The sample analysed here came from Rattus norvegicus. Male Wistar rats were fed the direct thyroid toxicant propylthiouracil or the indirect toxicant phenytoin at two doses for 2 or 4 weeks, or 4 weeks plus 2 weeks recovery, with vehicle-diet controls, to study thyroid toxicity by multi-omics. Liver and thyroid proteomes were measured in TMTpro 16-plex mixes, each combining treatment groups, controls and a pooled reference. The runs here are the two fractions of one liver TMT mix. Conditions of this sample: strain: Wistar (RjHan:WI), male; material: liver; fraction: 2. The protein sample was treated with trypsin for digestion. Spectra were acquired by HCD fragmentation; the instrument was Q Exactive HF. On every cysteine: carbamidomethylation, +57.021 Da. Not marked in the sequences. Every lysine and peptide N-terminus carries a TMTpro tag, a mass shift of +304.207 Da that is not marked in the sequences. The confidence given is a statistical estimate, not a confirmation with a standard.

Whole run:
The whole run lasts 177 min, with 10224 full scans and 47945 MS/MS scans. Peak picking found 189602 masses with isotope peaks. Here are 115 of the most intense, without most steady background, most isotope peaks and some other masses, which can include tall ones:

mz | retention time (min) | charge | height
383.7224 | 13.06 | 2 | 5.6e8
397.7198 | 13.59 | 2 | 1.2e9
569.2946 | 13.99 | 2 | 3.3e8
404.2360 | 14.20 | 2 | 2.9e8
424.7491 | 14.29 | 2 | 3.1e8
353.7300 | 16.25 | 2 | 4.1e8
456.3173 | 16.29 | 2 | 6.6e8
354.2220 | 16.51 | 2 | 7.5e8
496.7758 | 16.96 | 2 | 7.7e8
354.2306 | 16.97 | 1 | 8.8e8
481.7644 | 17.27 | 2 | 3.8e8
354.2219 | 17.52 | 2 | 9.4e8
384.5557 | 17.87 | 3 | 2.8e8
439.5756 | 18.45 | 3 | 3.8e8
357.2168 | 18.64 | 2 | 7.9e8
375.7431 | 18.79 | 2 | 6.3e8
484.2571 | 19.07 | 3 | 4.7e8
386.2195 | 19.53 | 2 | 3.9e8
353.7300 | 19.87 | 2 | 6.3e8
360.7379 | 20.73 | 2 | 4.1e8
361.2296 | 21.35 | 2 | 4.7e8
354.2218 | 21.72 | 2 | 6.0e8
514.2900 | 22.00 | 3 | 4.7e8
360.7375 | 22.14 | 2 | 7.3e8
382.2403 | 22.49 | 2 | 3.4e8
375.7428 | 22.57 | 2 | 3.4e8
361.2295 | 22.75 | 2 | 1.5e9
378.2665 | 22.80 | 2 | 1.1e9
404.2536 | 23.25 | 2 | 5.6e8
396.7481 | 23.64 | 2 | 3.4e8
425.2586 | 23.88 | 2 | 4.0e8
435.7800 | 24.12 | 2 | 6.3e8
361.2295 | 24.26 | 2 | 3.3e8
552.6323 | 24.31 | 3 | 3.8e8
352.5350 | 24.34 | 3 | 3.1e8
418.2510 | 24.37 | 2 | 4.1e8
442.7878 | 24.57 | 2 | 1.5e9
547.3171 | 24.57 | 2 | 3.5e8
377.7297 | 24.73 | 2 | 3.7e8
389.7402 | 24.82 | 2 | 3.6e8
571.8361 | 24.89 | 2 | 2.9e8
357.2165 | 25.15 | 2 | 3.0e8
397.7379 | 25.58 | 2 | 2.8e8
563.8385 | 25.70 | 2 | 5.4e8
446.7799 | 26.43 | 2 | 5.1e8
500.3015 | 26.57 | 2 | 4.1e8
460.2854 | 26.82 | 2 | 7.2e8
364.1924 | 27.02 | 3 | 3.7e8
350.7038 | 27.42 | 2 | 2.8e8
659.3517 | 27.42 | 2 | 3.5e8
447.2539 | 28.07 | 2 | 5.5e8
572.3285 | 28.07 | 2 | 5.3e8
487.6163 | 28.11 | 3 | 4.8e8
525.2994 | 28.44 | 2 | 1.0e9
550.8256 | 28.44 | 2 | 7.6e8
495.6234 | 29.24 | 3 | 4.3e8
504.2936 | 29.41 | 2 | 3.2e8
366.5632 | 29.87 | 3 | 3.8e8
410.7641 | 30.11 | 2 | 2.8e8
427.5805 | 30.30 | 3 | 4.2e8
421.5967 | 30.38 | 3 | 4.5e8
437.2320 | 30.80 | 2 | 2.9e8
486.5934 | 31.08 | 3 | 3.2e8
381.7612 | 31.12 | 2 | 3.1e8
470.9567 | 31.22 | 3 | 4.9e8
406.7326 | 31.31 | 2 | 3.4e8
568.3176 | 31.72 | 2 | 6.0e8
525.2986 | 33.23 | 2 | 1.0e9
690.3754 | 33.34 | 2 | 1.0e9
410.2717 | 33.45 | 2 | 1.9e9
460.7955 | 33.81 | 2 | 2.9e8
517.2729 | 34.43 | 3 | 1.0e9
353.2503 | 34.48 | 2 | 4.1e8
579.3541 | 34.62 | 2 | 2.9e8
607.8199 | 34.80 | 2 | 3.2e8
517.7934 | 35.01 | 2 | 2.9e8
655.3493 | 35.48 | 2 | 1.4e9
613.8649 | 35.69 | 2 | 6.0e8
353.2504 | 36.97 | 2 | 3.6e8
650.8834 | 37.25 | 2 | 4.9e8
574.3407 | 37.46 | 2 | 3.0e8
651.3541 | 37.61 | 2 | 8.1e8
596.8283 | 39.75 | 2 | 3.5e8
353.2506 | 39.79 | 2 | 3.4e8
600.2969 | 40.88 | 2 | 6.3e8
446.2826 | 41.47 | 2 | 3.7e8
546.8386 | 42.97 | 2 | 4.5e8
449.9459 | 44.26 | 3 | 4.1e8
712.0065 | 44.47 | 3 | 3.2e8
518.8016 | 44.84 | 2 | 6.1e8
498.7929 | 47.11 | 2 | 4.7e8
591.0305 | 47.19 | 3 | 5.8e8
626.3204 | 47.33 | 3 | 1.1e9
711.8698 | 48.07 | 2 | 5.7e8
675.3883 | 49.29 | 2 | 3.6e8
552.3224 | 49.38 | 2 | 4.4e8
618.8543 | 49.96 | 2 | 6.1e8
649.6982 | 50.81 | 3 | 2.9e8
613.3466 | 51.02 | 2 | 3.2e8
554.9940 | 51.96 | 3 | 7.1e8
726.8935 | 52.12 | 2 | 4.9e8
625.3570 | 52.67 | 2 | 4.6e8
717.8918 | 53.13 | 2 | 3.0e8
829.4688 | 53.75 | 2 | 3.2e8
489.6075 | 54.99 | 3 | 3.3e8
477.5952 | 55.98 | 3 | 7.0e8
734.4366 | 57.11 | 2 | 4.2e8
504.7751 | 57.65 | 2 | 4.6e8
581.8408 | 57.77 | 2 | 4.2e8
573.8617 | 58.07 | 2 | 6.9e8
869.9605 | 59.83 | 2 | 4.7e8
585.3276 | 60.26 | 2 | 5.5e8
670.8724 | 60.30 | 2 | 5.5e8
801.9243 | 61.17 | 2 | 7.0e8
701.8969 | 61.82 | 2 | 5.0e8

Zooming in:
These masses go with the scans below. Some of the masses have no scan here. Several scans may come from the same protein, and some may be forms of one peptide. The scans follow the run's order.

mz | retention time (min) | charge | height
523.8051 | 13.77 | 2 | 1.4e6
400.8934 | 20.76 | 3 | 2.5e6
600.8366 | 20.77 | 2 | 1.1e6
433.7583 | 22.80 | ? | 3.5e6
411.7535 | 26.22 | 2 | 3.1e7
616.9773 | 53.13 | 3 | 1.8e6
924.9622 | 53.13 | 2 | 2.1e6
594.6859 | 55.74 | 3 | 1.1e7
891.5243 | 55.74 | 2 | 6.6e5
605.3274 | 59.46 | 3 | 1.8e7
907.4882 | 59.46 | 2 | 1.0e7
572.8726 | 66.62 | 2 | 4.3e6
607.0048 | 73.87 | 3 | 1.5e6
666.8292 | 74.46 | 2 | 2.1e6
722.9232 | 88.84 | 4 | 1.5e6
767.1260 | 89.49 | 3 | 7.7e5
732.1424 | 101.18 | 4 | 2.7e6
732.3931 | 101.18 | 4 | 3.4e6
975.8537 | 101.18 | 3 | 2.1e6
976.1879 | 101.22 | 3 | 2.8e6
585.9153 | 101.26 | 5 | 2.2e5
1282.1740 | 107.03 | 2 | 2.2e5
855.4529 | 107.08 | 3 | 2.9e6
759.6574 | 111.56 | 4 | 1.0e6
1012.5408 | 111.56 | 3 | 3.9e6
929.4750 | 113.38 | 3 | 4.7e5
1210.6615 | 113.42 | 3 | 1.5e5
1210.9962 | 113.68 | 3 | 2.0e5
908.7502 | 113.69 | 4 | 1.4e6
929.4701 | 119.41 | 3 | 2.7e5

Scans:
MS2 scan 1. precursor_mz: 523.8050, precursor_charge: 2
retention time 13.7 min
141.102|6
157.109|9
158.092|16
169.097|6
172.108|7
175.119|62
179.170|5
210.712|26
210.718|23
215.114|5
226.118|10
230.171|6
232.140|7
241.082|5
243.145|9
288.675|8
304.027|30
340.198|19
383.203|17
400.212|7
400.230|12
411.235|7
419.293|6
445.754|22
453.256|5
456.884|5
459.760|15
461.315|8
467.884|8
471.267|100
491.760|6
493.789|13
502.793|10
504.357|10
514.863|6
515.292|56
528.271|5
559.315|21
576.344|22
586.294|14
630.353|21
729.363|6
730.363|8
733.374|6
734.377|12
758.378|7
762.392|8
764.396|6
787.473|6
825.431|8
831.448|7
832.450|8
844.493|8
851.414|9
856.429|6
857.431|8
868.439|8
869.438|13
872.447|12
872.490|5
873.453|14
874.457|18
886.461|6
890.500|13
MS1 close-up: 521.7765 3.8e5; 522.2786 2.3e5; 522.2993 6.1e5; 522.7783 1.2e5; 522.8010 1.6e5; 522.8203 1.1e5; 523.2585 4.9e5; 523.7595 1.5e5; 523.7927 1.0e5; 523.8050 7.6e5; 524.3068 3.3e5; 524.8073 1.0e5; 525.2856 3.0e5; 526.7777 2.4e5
Labelled peaks: y5+ 471.267; y1+ 175.119; precursor-NH3++ 515.292; b2+ 576.344; b3-NH3+ 630.353; b2-NH3+ 559.315; y4-NH3+ 383.203; y1-NH3+ 158.092; y6+ 586.294; y4+ 400.230; int. PAG 226.118; y1-H2O+ 157.109; a6+ 844.493; b1+ 461.315; y2+ 232.140; int. AP-CO 141.102; int. AP 169.097; b6+ 872.490; y2-NH3+ 215.114
Match: RDAPAGR
Confidence: almost certain

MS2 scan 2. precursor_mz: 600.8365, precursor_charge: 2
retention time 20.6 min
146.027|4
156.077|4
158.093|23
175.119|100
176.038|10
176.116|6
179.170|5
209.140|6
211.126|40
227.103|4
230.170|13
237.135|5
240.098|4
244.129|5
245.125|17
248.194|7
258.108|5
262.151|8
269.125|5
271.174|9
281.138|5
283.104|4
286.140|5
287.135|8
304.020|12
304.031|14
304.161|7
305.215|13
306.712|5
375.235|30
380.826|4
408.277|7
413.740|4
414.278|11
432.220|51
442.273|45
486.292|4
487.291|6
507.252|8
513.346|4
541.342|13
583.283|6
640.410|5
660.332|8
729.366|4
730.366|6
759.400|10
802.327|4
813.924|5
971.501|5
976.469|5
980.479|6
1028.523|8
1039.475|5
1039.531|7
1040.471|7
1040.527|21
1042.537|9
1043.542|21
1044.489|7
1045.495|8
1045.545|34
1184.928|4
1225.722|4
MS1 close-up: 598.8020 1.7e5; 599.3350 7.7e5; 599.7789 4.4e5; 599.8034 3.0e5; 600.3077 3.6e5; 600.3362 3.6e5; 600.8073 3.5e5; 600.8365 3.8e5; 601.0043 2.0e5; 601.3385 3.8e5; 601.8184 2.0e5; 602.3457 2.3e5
Labelled peaks: y1+ 175.119; y4+ 432.220; b1+ 442.273; y1-NH3+ 158.093; b2+ 541.342; whole tag 305.215; a1+ 414.278; y7+ 759.400; y6+ 660.332; y2-NH3+ 287.135; y2+ 304.161; b3+ 640.410; int. VEG 286.140; int. EGA 258.108; y5++ 281.138; int. EGA-H2O 240.098; b5++ 413.740; a2+ 513.346
Match: HVVEGAER
Confidence: almost certain

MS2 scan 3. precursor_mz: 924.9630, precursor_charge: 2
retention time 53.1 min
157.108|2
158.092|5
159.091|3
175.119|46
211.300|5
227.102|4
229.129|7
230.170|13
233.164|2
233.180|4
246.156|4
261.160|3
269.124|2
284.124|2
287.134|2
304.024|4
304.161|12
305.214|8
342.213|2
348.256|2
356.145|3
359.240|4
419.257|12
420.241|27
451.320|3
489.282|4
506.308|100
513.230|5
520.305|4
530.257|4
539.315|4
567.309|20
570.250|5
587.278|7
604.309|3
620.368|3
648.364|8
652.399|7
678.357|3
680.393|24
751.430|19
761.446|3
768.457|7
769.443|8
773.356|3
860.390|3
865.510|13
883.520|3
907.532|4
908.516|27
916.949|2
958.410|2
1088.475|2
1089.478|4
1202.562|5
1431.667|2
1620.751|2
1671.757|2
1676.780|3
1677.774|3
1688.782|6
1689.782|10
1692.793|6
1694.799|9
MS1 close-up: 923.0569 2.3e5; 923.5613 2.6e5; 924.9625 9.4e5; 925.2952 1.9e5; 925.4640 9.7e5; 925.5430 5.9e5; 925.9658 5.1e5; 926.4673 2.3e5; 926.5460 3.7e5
Labelled peaks: y1+ 175.119; y2+ 304.161; b1+ 419.257; whole tag 305.214; b3+ 648.364; y5+ 587.278; y1-NH3+ 158.092; y4-NH3+ 513.230; y5-NH3+ 570.250; b2+ 520.305; y4+ 530.257; y6+ 773.356; y7+ 860.390; b4+ 761.446; int. PEE 356.145; a3+ 620.368; immonium W 159.091; y1-H2O+ 157.108; y9+ 1088.475; int. GPE 284.124; y2-NH3+ 287.134
Match: NTQINNSWGPEER
Confidence: almost certain

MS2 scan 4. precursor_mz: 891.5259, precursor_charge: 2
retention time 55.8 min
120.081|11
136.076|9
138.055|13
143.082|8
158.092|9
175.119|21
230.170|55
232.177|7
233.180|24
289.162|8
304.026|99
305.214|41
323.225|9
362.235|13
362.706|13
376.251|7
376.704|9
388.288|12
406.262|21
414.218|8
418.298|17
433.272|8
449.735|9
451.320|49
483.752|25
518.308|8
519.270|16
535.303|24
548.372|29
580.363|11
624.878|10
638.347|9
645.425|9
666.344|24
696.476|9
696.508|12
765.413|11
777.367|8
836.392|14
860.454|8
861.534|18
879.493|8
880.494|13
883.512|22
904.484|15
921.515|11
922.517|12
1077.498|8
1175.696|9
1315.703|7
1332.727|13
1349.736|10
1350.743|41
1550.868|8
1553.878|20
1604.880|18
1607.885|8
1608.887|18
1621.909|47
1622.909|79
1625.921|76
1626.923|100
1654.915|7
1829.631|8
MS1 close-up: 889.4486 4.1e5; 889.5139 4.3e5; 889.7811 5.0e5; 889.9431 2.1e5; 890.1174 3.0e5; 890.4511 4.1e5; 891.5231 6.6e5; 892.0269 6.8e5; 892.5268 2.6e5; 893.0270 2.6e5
Labelled peaks: y1+ 451.320; whole tag 305.214; b2+ 535.303; b3+ 666.344; b1+ 406.262; y5+ 861.534; b5-NH3+ 904.484; b5+ iso1 922.517; b5+ 921.515; b4+ 765.413; y2+ 580.363; a3+ 638.347
Match: TEMVRPALEK
Confidence: almost certain

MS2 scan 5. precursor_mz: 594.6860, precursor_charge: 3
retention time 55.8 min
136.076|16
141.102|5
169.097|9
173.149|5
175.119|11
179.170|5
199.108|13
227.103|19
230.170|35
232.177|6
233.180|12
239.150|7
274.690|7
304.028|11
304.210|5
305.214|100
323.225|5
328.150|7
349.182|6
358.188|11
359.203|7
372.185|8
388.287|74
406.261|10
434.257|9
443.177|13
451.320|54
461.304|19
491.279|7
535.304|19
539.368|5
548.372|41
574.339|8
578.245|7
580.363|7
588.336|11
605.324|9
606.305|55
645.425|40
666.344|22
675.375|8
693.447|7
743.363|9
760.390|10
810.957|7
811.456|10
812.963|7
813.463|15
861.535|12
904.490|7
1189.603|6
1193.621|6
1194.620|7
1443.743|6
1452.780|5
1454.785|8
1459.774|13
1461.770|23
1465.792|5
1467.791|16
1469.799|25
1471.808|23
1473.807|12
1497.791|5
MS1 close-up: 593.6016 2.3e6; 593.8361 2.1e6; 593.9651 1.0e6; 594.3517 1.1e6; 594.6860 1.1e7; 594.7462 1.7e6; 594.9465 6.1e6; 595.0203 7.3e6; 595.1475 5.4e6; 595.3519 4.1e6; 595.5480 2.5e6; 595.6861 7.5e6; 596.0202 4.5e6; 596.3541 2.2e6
Same neutral mass as scan 4, in a different charge state and at about the same time. The peaks in common include scan 4's b1+, b2+, b3+, y1+, y2+ and y5+.
Labelled peaks: whole tag 305.214; y1+ 451.320; b3+ 666.344; b2+ 535.304; y5+ 861.535; b1+ 406.261; y2+ 580.363; y3+ 693.447; b5-NH3+ 904.490
Match: TEMVRPALEK
Confidence: highly likely

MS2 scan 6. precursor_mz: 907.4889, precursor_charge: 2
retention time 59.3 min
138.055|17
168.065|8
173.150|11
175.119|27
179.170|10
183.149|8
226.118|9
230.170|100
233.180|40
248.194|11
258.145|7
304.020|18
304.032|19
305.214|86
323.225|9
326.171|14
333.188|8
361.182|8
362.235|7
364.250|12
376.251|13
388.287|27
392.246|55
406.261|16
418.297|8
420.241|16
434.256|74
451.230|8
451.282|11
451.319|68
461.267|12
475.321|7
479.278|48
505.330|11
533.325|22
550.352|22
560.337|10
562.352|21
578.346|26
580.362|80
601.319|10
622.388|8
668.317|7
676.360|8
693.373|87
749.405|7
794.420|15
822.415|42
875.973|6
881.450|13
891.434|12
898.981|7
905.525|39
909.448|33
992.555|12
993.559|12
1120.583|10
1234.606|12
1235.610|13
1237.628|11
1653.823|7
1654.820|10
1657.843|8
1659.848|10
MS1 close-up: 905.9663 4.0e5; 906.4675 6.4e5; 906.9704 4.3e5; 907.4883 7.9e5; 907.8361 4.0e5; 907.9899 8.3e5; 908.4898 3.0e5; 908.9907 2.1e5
Labelled peaks: b4+ 693.373; whole tag 305.214; y2+ 580.362; y1+ 451.319; b1+ 392.246; b2+ 479.278; b5+ 822.415; y5+ 905.525; b6+ 909.448; b3+ 578.346; a3+ 550.352; y2-H2O+ 562.352; a5+ 794.420; int. PLD 326.171; b9+ iso1 1235.610; a6+ 881.450; b9+ 1234.606; b6-H2O+ 891.434; y6+ iso1 993.559; a1+ 364.250; b2-H2O+ 461.267; y6+ 992.555; a2+ 451.282; b3-H2O+ 560.337; precursor-NH3++ 898.981
Match: SSVDESPLDEK
Confidence: almost certain

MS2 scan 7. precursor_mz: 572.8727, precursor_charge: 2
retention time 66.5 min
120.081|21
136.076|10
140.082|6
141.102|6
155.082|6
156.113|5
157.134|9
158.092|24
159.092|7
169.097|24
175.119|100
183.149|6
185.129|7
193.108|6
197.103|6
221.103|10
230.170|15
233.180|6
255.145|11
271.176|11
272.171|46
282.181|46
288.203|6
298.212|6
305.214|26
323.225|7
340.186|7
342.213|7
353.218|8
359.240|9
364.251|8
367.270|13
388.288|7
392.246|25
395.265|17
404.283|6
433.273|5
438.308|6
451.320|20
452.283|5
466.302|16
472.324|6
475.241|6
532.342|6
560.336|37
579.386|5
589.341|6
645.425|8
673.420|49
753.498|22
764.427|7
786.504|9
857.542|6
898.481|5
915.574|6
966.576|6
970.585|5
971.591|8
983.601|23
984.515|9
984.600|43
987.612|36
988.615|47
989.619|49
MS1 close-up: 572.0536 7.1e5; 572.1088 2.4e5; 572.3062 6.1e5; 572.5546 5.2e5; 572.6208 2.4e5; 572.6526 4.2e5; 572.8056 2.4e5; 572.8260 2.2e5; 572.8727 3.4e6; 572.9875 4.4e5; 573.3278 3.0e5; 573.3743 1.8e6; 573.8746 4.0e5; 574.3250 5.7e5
Labelled peaks: y1+ 175.119; b4+ 673.420; int. PAL 282.181; b3+ 560.336; whole tag 305.214; b1+ 392.246; y1-NH3+ 158.092; y7+ 753.498; int. PALI 395.265; int. PALIA 466.302; y2-NH3+ 271.176; b5+ 786.504; y3+ 359.240; a4+ 645.425; a1+ 364.251; y3-NH3+ 342.213; b6+ 857.542; y2+ 288.203; y4+ 472.324; int. ALI 298.212; a3+ 532.342; int. PALIAL 579.386
Match: SPALIALR
Confidence: almost certain

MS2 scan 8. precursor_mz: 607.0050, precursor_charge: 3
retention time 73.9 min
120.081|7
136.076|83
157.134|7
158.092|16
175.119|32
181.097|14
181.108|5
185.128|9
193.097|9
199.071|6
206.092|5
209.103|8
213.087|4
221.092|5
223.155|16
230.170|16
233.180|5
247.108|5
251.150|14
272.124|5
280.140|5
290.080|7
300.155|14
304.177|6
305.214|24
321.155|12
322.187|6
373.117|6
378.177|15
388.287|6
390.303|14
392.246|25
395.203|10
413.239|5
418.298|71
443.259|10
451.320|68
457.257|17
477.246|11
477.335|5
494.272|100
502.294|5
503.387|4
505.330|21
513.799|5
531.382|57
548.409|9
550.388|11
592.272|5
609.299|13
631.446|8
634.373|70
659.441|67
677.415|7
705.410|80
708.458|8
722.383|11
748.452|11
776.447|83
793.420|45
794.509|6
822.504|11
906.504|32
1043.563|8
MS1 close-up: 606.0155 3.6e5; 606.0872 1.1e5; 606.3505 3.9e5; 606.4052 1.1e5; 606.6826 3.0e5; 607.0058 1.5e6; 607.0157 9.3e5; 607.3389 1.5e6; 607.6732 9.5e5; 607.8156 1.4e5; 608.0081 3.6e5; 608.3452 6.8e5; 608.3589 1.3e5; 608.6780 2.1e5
Labelled peaks: y4+ 494.272; b5+ 776.447; immonium Y 136.076; b4+ 705.410; b3+ 634.373; y7+ 793.420; y8+ 906.504; y1+ 175.119; b1+ 392.246; whole tag 305.214; b2+ 505.330; b6++ 457.257; int. HL-CO 223.155; y1-NH3+ 158.092; y3-NH3+ 378.177; int. AID 300.155; int. HL 251.150; y5+ 609.299; y2-NH3+ 321.155; a5+ 748.452; y6+ 722.383; y4-NH3+ 477.246; y3+ 395.203; int. LA 185.128; int. GY-CO 193.097; int. AH 209.103; y9+ 1043.563; int. LA-CO 157.134; a4+ 677.415; int. AHL 322.187; int. AH-CO 181.108; a2+ 477.335; int. LAID 413.239; y5-NH3+ 592.272; int. EAA 272.124; int. GY 221.092; b7++ 513.799; int. AAH 280.140
Match: SLEAAHLAIDVGYR
Confidence: almost certain

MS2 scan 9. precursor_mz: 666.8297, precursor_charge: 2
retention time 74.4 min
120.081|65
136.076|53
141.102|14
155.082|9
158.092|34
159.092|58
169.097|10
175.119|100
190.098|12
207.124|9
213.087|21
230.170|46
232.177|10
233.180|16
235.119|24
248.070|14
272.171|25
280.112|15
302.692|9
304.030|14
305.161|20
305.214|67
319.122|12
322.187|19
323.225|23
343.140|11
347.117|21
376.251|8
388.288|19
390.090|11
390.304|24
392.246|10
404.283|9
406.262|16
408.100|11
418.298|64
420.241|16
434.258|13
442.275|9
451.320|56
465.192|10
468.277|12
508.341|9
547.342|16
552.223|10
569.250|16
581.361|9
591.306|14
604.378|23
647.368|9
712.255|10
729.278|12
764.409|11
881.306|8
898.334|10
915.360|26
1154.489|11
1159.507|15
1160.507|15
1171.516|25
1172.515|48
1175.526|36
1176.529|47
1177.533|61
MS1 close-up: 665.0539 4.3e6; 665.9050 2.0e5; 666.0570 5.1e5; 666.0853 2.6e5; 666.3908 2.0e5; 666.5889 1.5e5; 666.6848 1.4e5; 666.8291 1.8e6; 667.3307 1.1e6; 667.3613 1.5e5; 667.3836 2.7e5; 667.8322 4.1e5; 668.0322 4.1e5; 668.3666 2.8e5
Labelled peaks: y1+ 175.119; whole tag 305.214; immonium F 120.081; b1+ 418.298; immonium W 159.092; y1-NH3+ 158.092; y6+ 915.360; a1+ 390.304; b2+ 604.378; y2-NH3+ 305.161; y2+ 322.187; y4+ 569.250; y5+ 729.278; b3+ 764.409; int. CSC 408.100; int. CSC-H2O 390.090; y5-NH3+ 712.255; y3-NH3+ 465.192; y4-NH3+ 552.223; y6-NH3+ 898.334
Match: LWCSCFR
Confidence: almost certain

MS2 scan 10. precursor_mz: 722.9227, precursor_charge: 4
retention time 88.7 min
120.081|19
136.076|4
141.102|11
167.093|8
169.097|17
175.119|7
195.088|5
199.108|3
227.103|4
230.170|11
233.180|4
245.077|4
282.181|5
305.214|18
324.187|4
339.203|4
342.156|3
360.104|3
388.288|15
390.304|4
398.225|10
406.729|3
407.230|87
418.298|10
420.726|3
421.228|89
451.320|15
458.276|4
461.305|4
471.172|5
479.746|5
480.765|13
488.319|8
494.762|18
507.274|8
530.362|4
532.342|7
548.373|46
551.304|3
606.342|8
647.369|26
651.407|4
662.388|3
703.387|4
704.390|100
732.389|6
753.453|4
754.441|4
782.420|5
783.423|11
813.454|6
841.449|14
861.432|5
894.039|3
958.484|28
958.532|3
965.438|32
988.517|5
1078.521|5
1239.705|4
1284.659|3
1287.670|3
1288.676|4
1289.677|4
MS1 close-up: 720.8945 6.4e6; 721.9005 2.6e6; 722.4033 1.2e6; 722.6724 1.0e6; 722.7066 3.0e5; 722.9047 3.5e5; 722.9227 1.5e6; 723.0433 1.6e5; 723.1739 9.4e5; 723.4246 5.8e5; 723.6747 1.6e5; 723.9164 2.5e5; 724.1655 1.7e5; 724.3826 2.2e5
Labelled peaks: b4+ 704.390; b5++ 421.228; y2+ 548.373; b3+ 647.369; immonium F 120.081; b6++ 494.762; whole tag 305.214; int. PA 169.097; y1+ 451.320; b5+ 841.449; int. PA-CO 141.102; b1+ 418.298; int. GH-CO 167.093; b2+ 532.342; a5+ 813.454; int. IPA 282.181; b6+ 988.517; int. GH 195.088; int. PALG 339.203; y8++ 753.453; y6++ 651.407; a1+ 390.304; immonium Y 136.076; int. GTYK 754.441; y2-H2O+ 530.362; int. GHF 342.156; y11++ 894.039; b7++ 551.304
Match: LNDGHFIPALGFGTYKPK as its M+1 isotope
Confidence: almost certain

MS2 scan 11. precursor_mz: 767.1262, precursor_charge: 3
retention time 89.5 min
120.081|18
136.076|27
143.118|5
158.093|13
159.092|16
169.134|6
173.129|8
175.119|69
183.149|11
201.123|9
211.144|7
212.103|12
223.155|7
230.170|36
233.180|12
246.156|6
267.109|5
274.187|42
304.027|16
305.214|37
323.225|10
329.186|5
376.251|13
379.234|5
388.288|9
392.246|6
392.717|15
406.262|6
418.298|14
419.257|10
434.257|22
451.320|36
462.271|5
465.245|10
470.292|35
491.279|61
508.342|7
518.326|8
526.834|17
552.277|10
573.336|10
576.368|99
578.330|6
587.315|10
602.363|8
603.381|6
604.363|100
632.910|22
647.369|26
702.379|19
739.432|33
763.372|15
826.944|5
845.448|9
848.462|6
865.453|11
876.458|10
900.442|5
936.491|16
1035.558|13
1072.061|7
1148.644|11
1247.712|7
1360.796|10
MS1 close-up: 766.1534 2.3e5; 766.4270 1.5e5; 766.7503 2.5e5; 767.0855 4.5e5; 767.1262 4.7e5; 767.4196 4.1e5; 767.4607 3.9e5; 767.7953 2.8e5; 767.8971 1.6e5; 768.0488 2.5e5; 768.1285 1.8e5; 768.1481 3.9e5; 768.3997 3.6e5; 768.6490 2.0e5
Labelled peaks: b5++ 576.368; y1+ 175.119; whole tag 305.214; b3++ 470.292; immonium Y 136.076; b6++ 632.910; b4++ 526.834; y9+ 936.491; y10+ 1035.558; y1-NH3+ 158.093; y8+ 865.453; y11+ 1148.644; y13+ 1360.796; b4-NH3++ 518.326; y12+ 1247.712; b1+ 392.246
Match: SKDIVLVAYGALGTQR
Confidence: almost certain

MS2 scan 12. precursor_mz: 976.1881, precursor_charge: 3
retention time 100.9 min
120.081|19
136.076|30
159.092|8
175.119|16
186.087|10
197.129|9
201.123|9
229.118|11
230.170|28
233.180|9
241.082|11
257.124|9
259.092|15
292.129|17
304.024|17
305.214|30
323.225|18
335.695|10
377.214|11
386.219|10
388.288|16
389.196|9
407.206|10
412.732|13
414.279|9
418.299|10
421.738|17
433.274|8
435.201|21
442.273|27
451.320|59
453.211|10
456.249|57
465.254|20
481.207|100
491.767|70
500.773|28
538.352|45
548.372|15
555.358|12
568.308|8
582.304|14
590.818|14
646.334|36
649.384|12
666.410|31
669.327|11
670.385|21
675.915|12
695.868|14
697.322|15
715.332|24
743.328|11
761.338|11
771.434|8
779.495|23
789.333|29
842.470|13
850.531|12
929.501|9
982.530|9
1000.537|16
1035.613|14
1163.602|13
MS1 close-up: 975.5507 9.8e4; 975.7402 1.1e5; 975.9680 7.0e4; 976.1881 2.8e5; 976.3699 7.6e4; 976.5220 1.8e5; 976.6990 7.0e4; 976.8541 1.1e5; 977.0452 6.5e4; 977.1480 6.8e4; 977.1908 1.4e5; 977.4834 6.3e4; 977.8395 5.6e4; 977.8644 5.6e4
Labelled peaks: b7-H2O++ 491.767; y1+ 451.320; b6-H2O++ 456.249; y2+ 538.352; b9++ 646.334; y3+ 666.410; whole tag 305.214; immonium Y 136.076; b7++ 500.773; b1+ 442.273; y4+ 779.495; b3+ 670.385; b6++ 465.254; b5++ 421.738; int. YQ 292.129; b7+ 1000.537; int. EE 259.092; y7+ 1035.613; b10++ 695.868; b8++ 582.304; b5+ 842.470; b5-H2O++ 412.732; b8+ 1163.602; y3-NH3+ 649.384; y5+ 850.531; b2+ 555.358; b4-H2O++ 377.214; int. EE-H2O 241.082; int. ID 229.118; int. GQ 186.087; b4++ 386.219; b3++ 335.695; b7-H2O+ 982.530; a1+ 414.279; int. GQA 257.124; b6+ 929.501; int. ID-CO 201.123; b4+ 771.434
Match: HIDTASAYQVEEEIGQAIQSK as its M+1 isotope
Confidence: almost certain

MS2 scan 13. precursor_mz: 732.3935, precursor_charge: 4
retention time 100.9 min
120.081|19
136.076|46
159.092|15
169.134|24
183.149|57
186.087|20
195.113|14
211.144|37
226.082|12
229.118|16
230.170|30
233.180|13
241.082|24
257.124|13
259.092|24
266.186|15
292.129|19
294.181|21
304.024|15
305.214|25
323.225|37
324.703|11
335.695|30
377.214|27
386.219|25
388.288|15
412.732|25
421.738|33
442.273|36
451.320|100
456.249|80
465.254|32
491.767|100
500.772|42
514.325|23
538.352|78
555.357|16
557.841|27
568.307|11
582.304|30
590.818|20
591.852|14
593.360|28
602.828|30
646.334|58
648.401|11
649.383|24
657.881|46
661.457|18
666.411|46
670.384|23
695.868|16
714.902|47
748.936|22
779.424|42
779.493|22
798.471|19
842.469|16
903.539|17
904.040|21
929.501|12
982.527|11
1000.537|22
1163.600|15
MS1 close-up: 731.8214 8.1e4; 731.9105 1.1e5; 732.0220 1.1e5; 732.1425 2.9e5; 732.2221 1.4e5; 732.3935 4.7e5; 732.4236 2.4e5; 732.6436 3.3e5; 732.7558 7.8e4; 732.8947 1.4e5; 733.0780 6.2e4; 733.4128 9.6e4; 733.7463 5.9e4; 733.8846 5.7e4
Labelled peaks: y1+ 451.320; b7-H2O++ 491.767; b6-H2O++ 456.249; y2+ 538.352; b9++ 646.334; y3+ 666.411; immonium Y 136.076; b7++ 500.772; b1+ 442.273; b5++ 421.738; b6++ 465.254; b8++ 582.304; b3++ 335.695; b4-H2O++ 377.214; whole tag 305.214; b5-H2O++ 412.732; b4++ 386.219; int. EE-H2O 241.082; int. EE 259.092; y3-NH3+ 649.383; b3+ 670.384; y4+ 779.493; b7+ 1000.537; int. GQ 186.087; int. YQ 292.129; b2+ 555.357; b10++ 695.868; b5+ 842.469; int. ID 229.118; b8+ 1163.600; int. GQA 257.124; b6+ 929.501; y3-H2O++ 324.703; y3-H2O+ 648.401; b7-H2O+ 982.527
Match: HIDTASAYQVEEEIGQAIQSK as its M+1 isotope
Confidence: almost certain

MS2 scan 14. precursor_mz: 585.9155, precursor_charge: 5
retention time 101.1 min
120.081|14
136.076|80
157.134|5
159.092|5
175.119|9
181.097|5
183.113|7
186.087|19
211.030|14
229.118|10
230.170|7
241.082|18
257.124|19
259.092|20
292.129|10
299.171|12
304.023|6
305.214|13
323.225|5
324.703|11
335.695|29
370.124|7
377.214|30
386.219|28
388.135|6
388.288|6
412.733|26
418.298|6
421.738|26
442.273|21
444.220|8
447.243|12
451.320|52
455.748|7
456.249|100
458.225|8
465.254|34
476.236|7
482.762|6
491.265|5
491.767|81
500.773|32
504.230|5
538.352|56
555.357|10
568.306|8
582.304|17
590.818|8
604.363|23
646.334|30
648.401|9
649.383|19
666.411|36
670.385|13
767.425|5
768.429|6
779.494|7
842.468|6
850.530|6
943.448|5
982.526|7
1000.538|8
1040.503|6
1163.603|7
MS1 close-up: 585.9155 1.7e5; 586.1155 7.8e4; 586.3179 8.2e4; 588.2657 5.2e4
Labelled peaks: b6-H2O++ 456.249; b7-H2O++ 491.767; immonium Y 136.076; y2+ 538.352; y1+ 451.320; y3+ 666.411; b6++ 465.254; b7++ 500.773; b9++ 646.334; b4-H2O++ 377.214; b3++ 335.695; b4++ 386.219; b5-H2O++ 412.733; b5++ 421.738; b1+ 442.273; int. EE 259.092; int. GQA 257.124; int. GQ 186.087; y3-NH3+ 649.383; int. EE-H2O 241.082; b8++ 582.304; whole tag 305.214; b3+ 670.385; int. IGQ 299.171; y3-H2O++ 324.703; int. ID 229.118; int. YQ 292.129; b2+ 555.357; y3-H2O+ 648.401; b7+ 1000.538; b8+ 1163.603; int. EEE-H2O 370.124; y4+ 779.494; b7-H2O+ 982.526; b5+ 842.468; int. EEE 388.135; y5+ 850.530
Match: HIDTASAYQVEEEIGQAIQSK
Confidence: almost certain

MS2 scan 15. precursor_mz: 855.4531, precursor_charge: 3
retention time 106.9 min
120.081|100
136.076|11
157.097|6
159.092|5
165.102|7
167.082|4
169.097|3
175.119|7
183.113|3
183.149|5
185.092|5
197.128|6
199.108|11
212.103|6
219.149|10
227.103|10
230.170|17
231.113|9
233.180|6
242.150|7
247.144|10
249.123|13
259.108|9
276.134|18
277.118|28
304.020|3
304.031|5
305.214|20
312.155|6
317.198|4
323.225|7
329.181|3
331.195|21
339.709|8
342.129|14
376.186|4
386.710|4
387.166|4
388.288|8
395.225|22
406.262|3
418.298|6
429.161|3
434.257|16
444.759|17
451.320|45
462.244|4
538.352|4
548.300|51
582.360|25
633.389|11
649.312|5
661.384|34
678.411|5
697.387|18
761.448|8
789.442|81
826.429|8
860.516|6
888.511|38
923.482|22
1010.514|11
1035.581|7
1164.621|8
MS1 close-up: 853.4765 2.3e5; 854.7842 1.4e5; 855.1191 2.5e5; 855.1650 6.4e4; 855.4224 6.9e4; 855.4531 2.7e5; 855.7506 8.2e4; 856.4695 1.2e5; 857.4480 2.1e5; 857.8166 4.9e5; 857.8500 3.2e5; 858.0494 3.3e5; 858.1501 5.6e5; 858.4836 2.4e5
Labelled peaks: immonium F 120.081; b4+ 789.442; b2+ 548.300; y1+ 451.320; b5+ 888.511; b3+ 661.384; int. FE 277.118; y2+ 582.360; y5+ 923.482; whole tag 305.214; int. FQ 276.134; y3+ 697.387; b1+ 434.257; int. PED 342.129; int. FE-CO 249.123; y6+ 1010.514; int. PE-CO 199.108; a3+ 633.389; int. VF 247.144; int. PE 227.103; int. VF-CO 219.149; int. FE-H2O 259.108; b7+ 1164.621; y4+ 826.429; a4+ 761.448; int. LQ 242.150; b6+ 1035.581; a5+ 860.516; int. SP-CO 157.097; int. SP 185.092; int. SP-H2O 167.082; y5++ 462.244; int. VFE 376.186; int. SPED 429.161; int. QLS 329.181; a1+ 406.262
Match: ENLQVFEFQLSPEDMK as its M+2 isotope
Confidence: almost certain

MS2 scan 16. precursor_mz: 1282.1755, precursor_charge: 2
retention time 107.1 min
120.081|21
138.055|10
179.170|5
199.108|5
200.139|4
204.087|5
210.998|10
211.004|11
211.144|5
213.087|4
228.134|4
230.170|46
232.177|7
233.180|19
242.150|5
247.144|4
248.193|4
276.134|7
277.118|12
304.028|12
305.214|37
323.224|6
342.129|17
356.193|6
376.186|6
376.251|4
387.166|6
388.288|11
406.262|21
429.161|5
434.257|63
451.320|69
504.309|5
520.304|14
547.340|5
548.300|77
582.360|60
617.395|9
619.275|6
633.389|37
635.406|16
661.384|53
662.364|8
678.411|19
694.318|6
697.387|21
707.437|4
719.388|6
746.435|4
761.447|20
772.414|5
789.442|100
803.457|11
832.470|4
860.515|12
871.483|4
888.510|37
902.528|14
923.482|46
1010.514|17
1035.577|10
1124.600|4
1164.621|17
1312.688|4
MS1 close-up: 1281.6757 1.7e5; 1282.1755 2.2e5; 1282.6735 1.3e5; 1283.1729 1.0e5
Labelled peaks: b4+ 789.442; b2+ 548.300; y1+ 451.320; b1+ 434.257; y2+ 582.360; b3+ 661.384; y5+ 923.482; whole tag 305.214; b5+ 888.510; a3+ 633.389; immonium F 120.081; y3+ 697.387; a1+ 406.262; a4+ 761.447; y6+ 1010.514; b7+ 1164.621; int. PED 342.129; a2+ 520.304; int. FE 277.118; a5+ 860.515; b6+ 1035.577; int. FQ 276.134; int. NLQ 356.193; int. VFE 376.186; int. SPED 429.161; int. LQ 242.150; b4-NH3+ 772.414; int. VF 247.144; int. NL-CO 200.139; b5-NH3+ 871.483; int. NL 228.134
Match: ENLQVFEFQLSPEDMK as its M+1 isotope
Confidence: almost certain

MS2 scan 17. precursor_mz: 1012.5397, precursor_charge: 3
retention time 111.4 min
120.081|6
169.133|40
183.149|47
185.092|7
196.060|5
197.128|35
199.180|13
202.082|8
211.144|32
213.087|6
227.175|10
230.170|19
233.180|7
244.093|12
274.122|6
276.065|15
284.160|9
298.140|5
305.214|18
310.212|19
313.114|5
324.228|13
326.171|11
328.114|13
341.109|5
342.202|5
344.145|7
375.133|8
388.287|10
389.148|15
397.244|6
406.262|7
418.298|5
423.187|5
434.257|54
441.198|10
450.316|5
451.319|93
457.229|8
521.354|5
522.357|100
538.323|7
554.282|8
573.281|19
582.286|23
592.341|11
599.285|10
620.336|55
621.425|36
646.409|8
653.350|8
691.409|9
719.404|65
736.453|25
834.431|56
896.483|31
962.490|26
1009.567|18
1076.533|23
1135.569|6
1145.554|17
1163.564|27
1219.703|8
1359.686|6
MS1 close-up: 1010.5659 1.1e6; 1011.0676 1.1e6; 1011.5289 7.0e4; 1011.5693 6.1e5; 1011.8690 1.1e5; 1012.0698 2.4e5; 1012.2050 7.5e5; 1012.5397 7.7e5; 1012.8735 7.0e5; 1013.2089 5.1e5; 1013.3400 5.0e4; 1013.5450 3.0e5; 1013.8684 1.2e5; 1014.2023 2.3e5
Labelled peaks: y2+ 522.357; y1+ 451.319; b3+ 719.404; b4+ 834.431; b2+ 620.336; b1+ 434.257; int. PI-CO 183.149; int. PV-CO 169.133; y3+ 621.425; int. PV 197.128; int. PI 211.144; y5+ 896.483; b7+ 1163.564; b5+ 962.490; y4+ 736.453; b6+ 1076.533; int. PVL 310.212; whole tag 305.214; y6+ 1009.567; b7-H2O+ 1145.554; int. LCD 389.148; int. CD 276.065; int. LL-CO 199.180; int. PIL 324.228; int. DDP 328.114; int. DQ 244.093; int. DPI 326.171; a2+ 592.341; int. LL 227.175; int. LDDP 441.198; int. PILCD 599.285; int. SPV 284.160; a3+ 691.409; int. LLDD 457.229; y8+ 1219.703; int. NS 202.082; int. CDV 375.133; int. PVLLDD 653.350; int. SP 185.092; int. PVLLD 538.323; a1+ 406.262; int. LDD 344.145; b9+ 1359.686; int. LC 274.122; int. SPVL 397.244; a7+ 1135.569; int. DP 213.087; int. LLD 342.202
Match: EWVDQNSPVLLDDPILCDVAK as its M+1 isotope
Confidence: almost certain

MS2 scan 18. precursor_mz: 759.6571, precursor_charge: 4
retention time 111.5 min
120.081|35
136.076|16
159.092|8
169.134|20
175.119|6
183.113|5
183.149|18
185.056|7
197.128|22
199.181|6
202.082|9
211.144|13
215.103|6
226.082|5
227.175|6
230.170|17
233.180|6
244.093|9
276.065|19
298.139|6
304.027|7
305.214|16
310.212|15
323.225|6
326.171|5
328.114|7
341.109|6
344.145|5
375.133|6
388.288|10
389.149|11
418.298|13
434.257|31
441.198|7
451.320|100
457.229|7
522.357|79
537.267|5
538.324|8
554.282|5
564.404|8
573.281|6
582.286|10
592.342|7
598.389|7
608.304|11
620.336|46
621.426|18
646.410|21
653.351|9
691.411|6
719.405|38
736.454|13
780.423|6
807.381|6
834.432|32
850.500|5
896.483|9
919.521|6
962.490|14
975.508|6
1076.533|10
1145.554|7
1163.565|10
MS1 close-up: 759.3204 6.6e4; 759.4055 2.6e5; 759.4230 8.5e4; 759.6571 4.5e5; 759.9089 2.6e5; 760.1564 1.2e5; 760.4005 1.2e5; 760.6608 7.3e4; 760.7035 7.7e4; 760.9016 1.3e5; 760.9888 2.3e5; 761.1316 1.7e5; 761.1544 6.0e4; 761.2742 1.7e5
Labelled peaks: y1+ 451.320; y2+ 522.357; b2+ 620.336; b3+ 719.405; b4+ 834.432; b1+ 434.257; int. PV 197.128; int. PV-CO 169.134; int. CD 276.065; int. PI-CO 183.149; y3+ 621.426; whole tag 305.214; int. PVL 310.212; b5+ 962.490; int. PI 211.144; y4+ 736.454; int. LCD 389.149; b7+ 1163.565; b6+ 1076.533; y5+ 896.483; int. PVLLDD 653.351; int. DQ 244.093; int. NS 202.082; immonium W 159.092; int. PVLLD 538.324; b7-H2O+ 1145.554; int. LLDD 457.229; int. DDP 328.114; int. LDDP 441.198; a2+ 592.342; a3+ 691.411; int. LL-CO 199.181; int. LL 227.175; int. CDV 375.133; int. VD 215.103; int. LDD 344.145; int. DPI 326.171
Match: EWVDQNSPVLLDDPILCDVAK as its M+1 isotope
Confidence: almost certain

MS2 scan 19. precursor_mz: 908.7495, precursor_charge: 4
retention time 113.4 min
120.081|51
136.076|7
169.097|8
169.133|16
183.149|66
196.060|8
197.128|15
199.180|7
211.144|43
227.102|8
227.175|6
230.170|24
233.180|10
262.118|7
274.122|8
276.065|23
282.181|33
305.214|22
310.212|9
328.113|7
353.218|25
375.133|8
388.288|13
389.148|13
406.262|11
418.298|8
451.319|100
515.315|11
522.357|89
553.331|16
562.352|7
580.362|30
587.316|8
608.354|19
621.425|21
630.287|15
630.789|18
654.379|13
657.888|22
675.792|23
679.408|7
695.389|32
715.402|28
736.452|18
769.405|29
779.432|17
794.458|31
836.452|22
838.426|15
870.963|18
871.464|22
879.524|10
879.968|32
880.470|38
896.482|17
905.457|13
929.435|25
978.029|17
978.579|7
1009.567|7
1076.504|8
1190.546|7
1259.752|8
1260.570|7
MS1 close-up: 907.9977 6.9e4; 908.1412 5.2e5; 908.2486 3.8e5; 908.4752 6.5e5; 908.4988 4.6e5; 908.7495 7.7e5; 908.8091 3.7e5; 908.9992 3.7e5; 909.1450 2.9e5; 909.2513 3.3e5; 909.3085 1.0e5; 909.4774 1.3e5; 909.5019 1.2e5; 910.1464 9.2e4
Labelled peaks: y1+ 451.319; y2+ 522.357; b9++ iso1 880.470; b9++ 879.968; b6++ 715.402; b9-H2O++ iso1 871.464; whole tag 305.214; b5++ 657.888; b8++ 836.452; y3+ 621.425; b4++ 608.354; y4+ 736.452; b9-H2O++ 870.963; y5+ 896.482; b11++ 978.029; b7++ 779.432; int. LCD 389.148; b3++ 515.315; int. PVL 310.212; int. CDV 375.133; y6+ 1009.567; int. DDP 328.113; immonium Y 136.076
Match: YKEWVDQNSPVLLDDPILCDVAK as its M+2 isotope
Confidence: almost certain

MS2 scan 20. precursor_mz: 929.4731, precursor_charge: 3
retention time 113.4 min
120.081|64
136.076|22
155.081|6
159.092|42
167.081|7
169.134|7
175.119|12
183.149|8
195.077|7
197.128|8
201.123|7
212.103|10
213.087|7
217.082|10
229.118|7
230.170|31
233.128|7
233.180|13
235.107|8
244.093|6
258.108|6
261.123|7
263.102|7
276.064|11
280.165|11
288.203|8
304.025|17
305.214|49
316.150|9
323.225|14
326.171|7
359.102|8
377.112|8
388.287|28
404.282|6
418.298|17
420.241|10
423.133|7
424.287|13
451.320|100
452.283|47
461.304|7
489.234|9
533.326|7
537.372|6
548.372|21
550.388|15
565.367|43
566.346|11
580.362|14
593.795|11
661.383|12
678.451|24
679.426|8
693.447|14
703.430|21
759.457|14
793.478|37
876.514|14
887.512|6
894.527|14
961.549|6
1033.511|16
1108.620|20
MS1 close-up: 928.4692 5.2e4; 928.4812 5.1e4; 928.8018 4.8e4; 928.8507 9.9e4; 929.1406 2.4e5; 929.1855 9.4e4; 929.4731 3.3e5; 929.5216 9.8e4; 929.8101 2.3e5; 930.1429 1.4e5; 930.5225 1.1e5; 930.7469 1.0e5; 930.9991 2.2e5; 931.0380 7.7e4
Labelled peaks: y1+ 451.320; immonium F 120.081; whole tag 305.214; b1+ 452.283; b2+ 565.367; immonium W 159.092; b4+ 793.478; b3+ 678.451; b7+ 1108.620; b5+ 894.527; y3+ 693.447; y2+ 580.362; b5-H2O+ 876.514; a1+ 424.287; int. CD 276.064; int. DT 217.082; int. DTV 316.150; int. CDT-H2O 359.102; int. DF-CO 235.107; int. CDT 377.112; int. TV 201.123; int. LD 229.118; int. DFC 423.133; int. DF 263.102; a2+ 537.372
Match: FLLDTVDFCDTWEM[+15.9949]LEK
Confidence: almost certain

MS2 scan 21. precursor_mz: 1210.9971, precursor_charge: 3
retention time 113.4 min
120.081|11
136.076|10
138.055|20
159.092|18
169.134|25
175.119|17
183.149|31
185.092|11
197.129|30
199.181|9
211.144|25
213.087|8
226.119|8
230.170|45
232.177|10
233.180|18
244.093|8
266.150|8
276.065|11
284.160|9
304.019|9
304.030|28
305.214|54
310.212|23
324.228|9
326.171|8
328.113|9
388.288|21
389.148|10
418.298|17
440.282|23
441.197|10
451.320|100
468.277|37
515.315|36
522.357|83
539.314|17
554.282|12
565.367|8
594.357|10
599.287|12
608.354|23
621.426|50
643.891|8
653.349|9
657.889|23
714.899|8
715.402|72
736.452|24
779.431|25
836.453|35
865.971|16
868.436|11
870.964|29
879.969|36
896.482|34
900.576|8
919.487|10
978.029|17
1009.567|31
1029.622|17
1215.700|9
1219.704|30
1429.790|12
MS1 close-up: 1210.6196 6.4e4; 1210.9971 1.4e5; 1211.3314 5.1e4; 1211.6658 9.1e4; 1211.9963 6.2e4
Labelled peaks: y1+ 451.320; y2+ 522.357; b6++ 715.402; whole tag 305.214; y3+ 621.426; b1+ 468.277; b3++ 515.315; b9++ 879.969; b8++ 836.453; y5+ 896.482; y6+ 1009.567; int. PI-CO 183.149; int. PV 197.129; y8+ 1219.704; b9-H2O++ 870.964; b7++ 779.431; int. PV-CO 169.134; int. PI 211.144; y4+ 736.452; int. PVL 310.212; b4++ 608.354; a1+ 440.282; b5++ 657.889; immonium W 159.092; b3+ 1029.622; b11++ 978.029; int. PILCD 599.287; b6+ 1429.790; int. CD 276.065; int. SP 185.092; immonium Y 136.076; b10-H2O++ 919.487; int. LCD 389.148; int. LDDP 441.197; int. PVLLDD 653.349; int. PIL 324.228; b4+ 1215.700; int. SPV 284.160; int. DDP 328.113; b2+ 900.576; int. DPI 326.171; int. SPV-H2O 266.150; int. DP 213.087; int. DQ 244.093
Match: YKEWVDQNSPVLLDDPILCDVAK as its M+1 isotope
Confidence: almost certain

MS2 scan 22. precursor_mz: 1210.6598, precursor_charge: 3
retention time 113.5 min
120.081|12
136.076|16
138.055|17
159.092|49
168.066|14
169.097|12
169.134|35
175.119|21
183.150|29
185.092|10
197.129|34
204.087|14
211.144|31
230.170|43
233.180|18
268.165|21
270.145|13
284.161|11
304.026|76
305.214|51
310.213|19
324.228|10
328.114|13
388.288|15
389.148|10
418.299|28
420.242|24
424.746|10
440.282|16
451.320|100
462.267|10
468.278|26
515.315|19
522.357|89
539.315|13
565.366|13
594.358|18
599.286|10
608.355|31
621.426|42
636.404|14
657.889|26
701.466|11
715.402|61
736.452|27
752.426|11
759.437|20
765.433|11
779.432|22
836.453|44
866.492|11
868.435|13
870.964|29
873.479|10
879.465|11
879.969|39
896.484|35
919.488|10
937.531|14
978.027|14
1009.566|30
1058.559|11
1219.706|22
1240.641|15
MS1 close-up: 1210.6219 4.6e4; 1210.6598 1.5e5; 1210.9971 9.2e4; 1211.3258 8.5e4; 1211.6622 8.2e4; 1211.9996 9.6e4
Labelled peaks: y1+ 451.320; y2+ 522.357; b6++ 715.402; whole tag 305.214; immonium W 159.092; b8++ 836.453; y3+ 621.426; b9++ 879.969; int. PV-CO 169.134; y5+ 896.484; int. PV 197.129; int. PI 211.144; b4++ 608.355; y6+ 1009.566; b9-H2O++ 870.964; int. PI-CO 183.150; y4+ 736.452; b1+ 468.278; b5++ 657.889; b7++ 779.432; y8+ 1219.706; b3++ 515.315; int. PVL 310.213; immonium Y 136.076; a1+ 440.282; b11++ 978.027; int. DDP 328.114; y5-NH3+ 879.465; int. SPV 284.161; int. LCD 389.148; int. SP 185.092; b10-H2O++ 919.488; int. PILCD 599.286; int. PIL 324.228
Match: YKEWVDQNSPVLLDDPILCDVAK
Confidence: almost certain

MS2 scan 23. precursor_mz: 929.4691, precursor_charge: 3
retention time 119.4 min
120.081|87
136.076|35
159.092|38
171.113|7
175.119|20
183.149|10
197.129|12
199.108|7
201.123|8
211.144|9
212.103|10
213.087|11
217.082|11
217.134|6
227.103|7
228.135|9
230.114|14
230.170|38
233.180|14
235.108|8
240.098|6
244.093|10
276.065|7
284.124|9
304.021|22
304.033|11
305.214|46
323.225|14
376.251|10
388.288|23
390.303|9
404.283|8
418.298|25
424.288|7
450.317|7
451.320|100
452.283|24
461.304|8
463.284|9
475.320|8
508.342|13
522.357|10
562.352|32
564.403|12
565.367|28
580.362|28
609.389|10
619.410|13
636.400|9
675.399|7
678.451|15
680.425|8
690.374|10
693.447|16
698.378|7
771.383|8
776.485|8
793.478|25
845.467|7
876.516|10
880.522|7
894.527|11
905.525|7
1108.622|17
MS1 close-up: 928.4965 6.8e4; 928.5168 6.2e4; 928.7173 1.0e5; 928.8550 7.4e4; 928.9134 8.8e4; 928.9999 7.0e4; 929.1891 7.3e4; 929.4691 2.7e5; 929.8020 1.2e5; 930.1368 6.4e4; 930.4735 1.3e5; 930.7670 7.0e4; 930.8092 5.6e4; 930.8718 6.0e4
The same precursor as scan 20, but 6 min later. The peaks in common include scan 20's b2+, b3+, b4+, b5+, b7+, y1+, y2+ and y3+.
Labelled peaks: y1+ 451.320; immonium F 120.081; whole tag 305.214; immonium W 159.092; y2-H2O+ 562.352; b2+ 565.367; y2+ 580.362; b4+ 793.478; b1+ 452.283; b7+ 1108.622; y3+ 693.447; b3+ 678.451; b5+ 894.527; int. DT 217.082; b5-H2O+ 876.516; y4-CH4SO+ 776.485; int. TV 201.123; y5-CH4SO+ 905.525; int. CD 276.065; a1+ 424.288
Match: FLLDTVDFCDTWEM[+15.9949]LEK
Confidence: almost certain

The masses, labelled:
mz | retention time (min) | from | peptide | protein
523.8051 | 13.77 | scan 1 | RDAPAGR | Rpl8
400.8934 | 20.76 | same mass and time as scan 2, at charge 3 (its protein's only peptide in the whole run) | HVVEGAER | Cideb (rests on one peptide)
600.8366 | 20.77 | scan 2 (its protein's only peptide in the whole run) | HVVEGAER | Cideb (rests on one peptide)
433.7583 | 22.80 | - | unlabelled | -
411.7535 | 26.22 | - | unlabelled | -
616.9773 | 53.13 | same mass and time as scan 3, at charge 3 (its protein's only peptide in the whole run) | NTQINNSWGPEER | Lgals9 (or a close relative) (rests on one peptide)
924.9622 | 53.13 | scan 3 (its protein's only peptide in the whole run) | NTQINNSWGPEER | Lgals9 (or a close relative) (rests on one peptide)
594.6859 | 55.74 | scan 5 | TEMVRPALEK | TBER1-S
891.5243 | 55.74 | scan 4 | TEMVRPALEK | TBER1-S
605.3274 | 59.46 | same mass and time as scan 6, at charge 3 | SSVDESPLDEK | TBER1-S
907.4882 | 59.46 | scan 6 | SSVDESPLDEK | TBER1-S
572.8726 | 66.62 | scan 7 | SPALIALR | TBER1-S
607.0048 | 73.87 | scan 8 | SLEAAHLAIDVGYR | TBER1-S
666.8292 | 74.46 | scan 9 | LWCSCFR | TBER1-S
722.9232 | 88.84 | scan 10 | LNDGHFIPALGFGTYKPK as its M+1 isotope | TBER1-S
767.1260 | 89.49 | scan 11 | SKDIVLVAYGALGTQR | TBER1-S
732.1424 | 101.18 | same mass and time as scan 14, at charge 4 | HIDTASAYQVEEEIGQAIQSK | TBER1-S
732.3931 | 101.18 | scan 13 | HIDTASAYQVEEEIGQAIQSK as its M+1 isotope | TBER1-S
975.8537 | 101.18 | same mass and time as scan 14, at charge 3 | HIDTASAYQVEEEIGQAIQSK | TBER1-S
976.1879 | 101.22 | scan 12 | HIDTASAYQVEEEIGQAIQSK as its M+1 isotope | TBER1-S
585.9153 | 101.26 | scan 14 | HIDTASAYQVEEEIGQAIQSK | TBER1-S
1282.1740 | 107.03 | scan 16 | ENLQVFEFQLSPEDMK as its M+1 isotope | TBER1-S
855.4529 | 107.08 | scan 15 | ENLQVFEFQLSPEDMK as its M+2 isotope | TBER1-S
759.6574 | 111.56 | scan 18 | EWVDQNSPVLLDDPILCDVAK as its M+1 isotope | TBER1-S
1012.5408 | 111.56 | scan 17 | EWVDQNSPVLLDDPILCDVAK as its M+1 isotope | TBER1-S
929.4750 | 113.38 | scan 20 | FLLDTVDFCDTWEM[+15.9949]LEK | TBER1-S
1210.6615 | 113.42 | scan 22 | YKEWVDQNSPVLLDDPILCDVAK | TBER1-S
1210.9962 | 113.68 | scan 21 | YKEWVDQNSPVLLDDPILCDVAK as its M+1 isotope | TBER1-S
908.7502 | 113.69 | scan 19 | YKEWVDQNSPVLLDDPILCDVAK as its M+2 isotope | TBER1-S
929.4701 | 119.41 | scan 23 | FLLDTVDFCDTWEM[+15.9949]LEK | TBER1-S

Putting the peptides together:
- Scans 4, 5, 6, 7, 8, 9, 10, 11, 12, 13, 14, 15, 16, 17, 18, 19, 20, 21, 22 and 23: 12 peptides of Truncated form of 17beta-hydroxysteroid dehydrogenase (TBER1-S, Q2MHD8). These scans cover residues 10-27, 34-68, 85-101, 124-134, 137-153, 208-246, 251-258 and 279-294 of its 303 residues.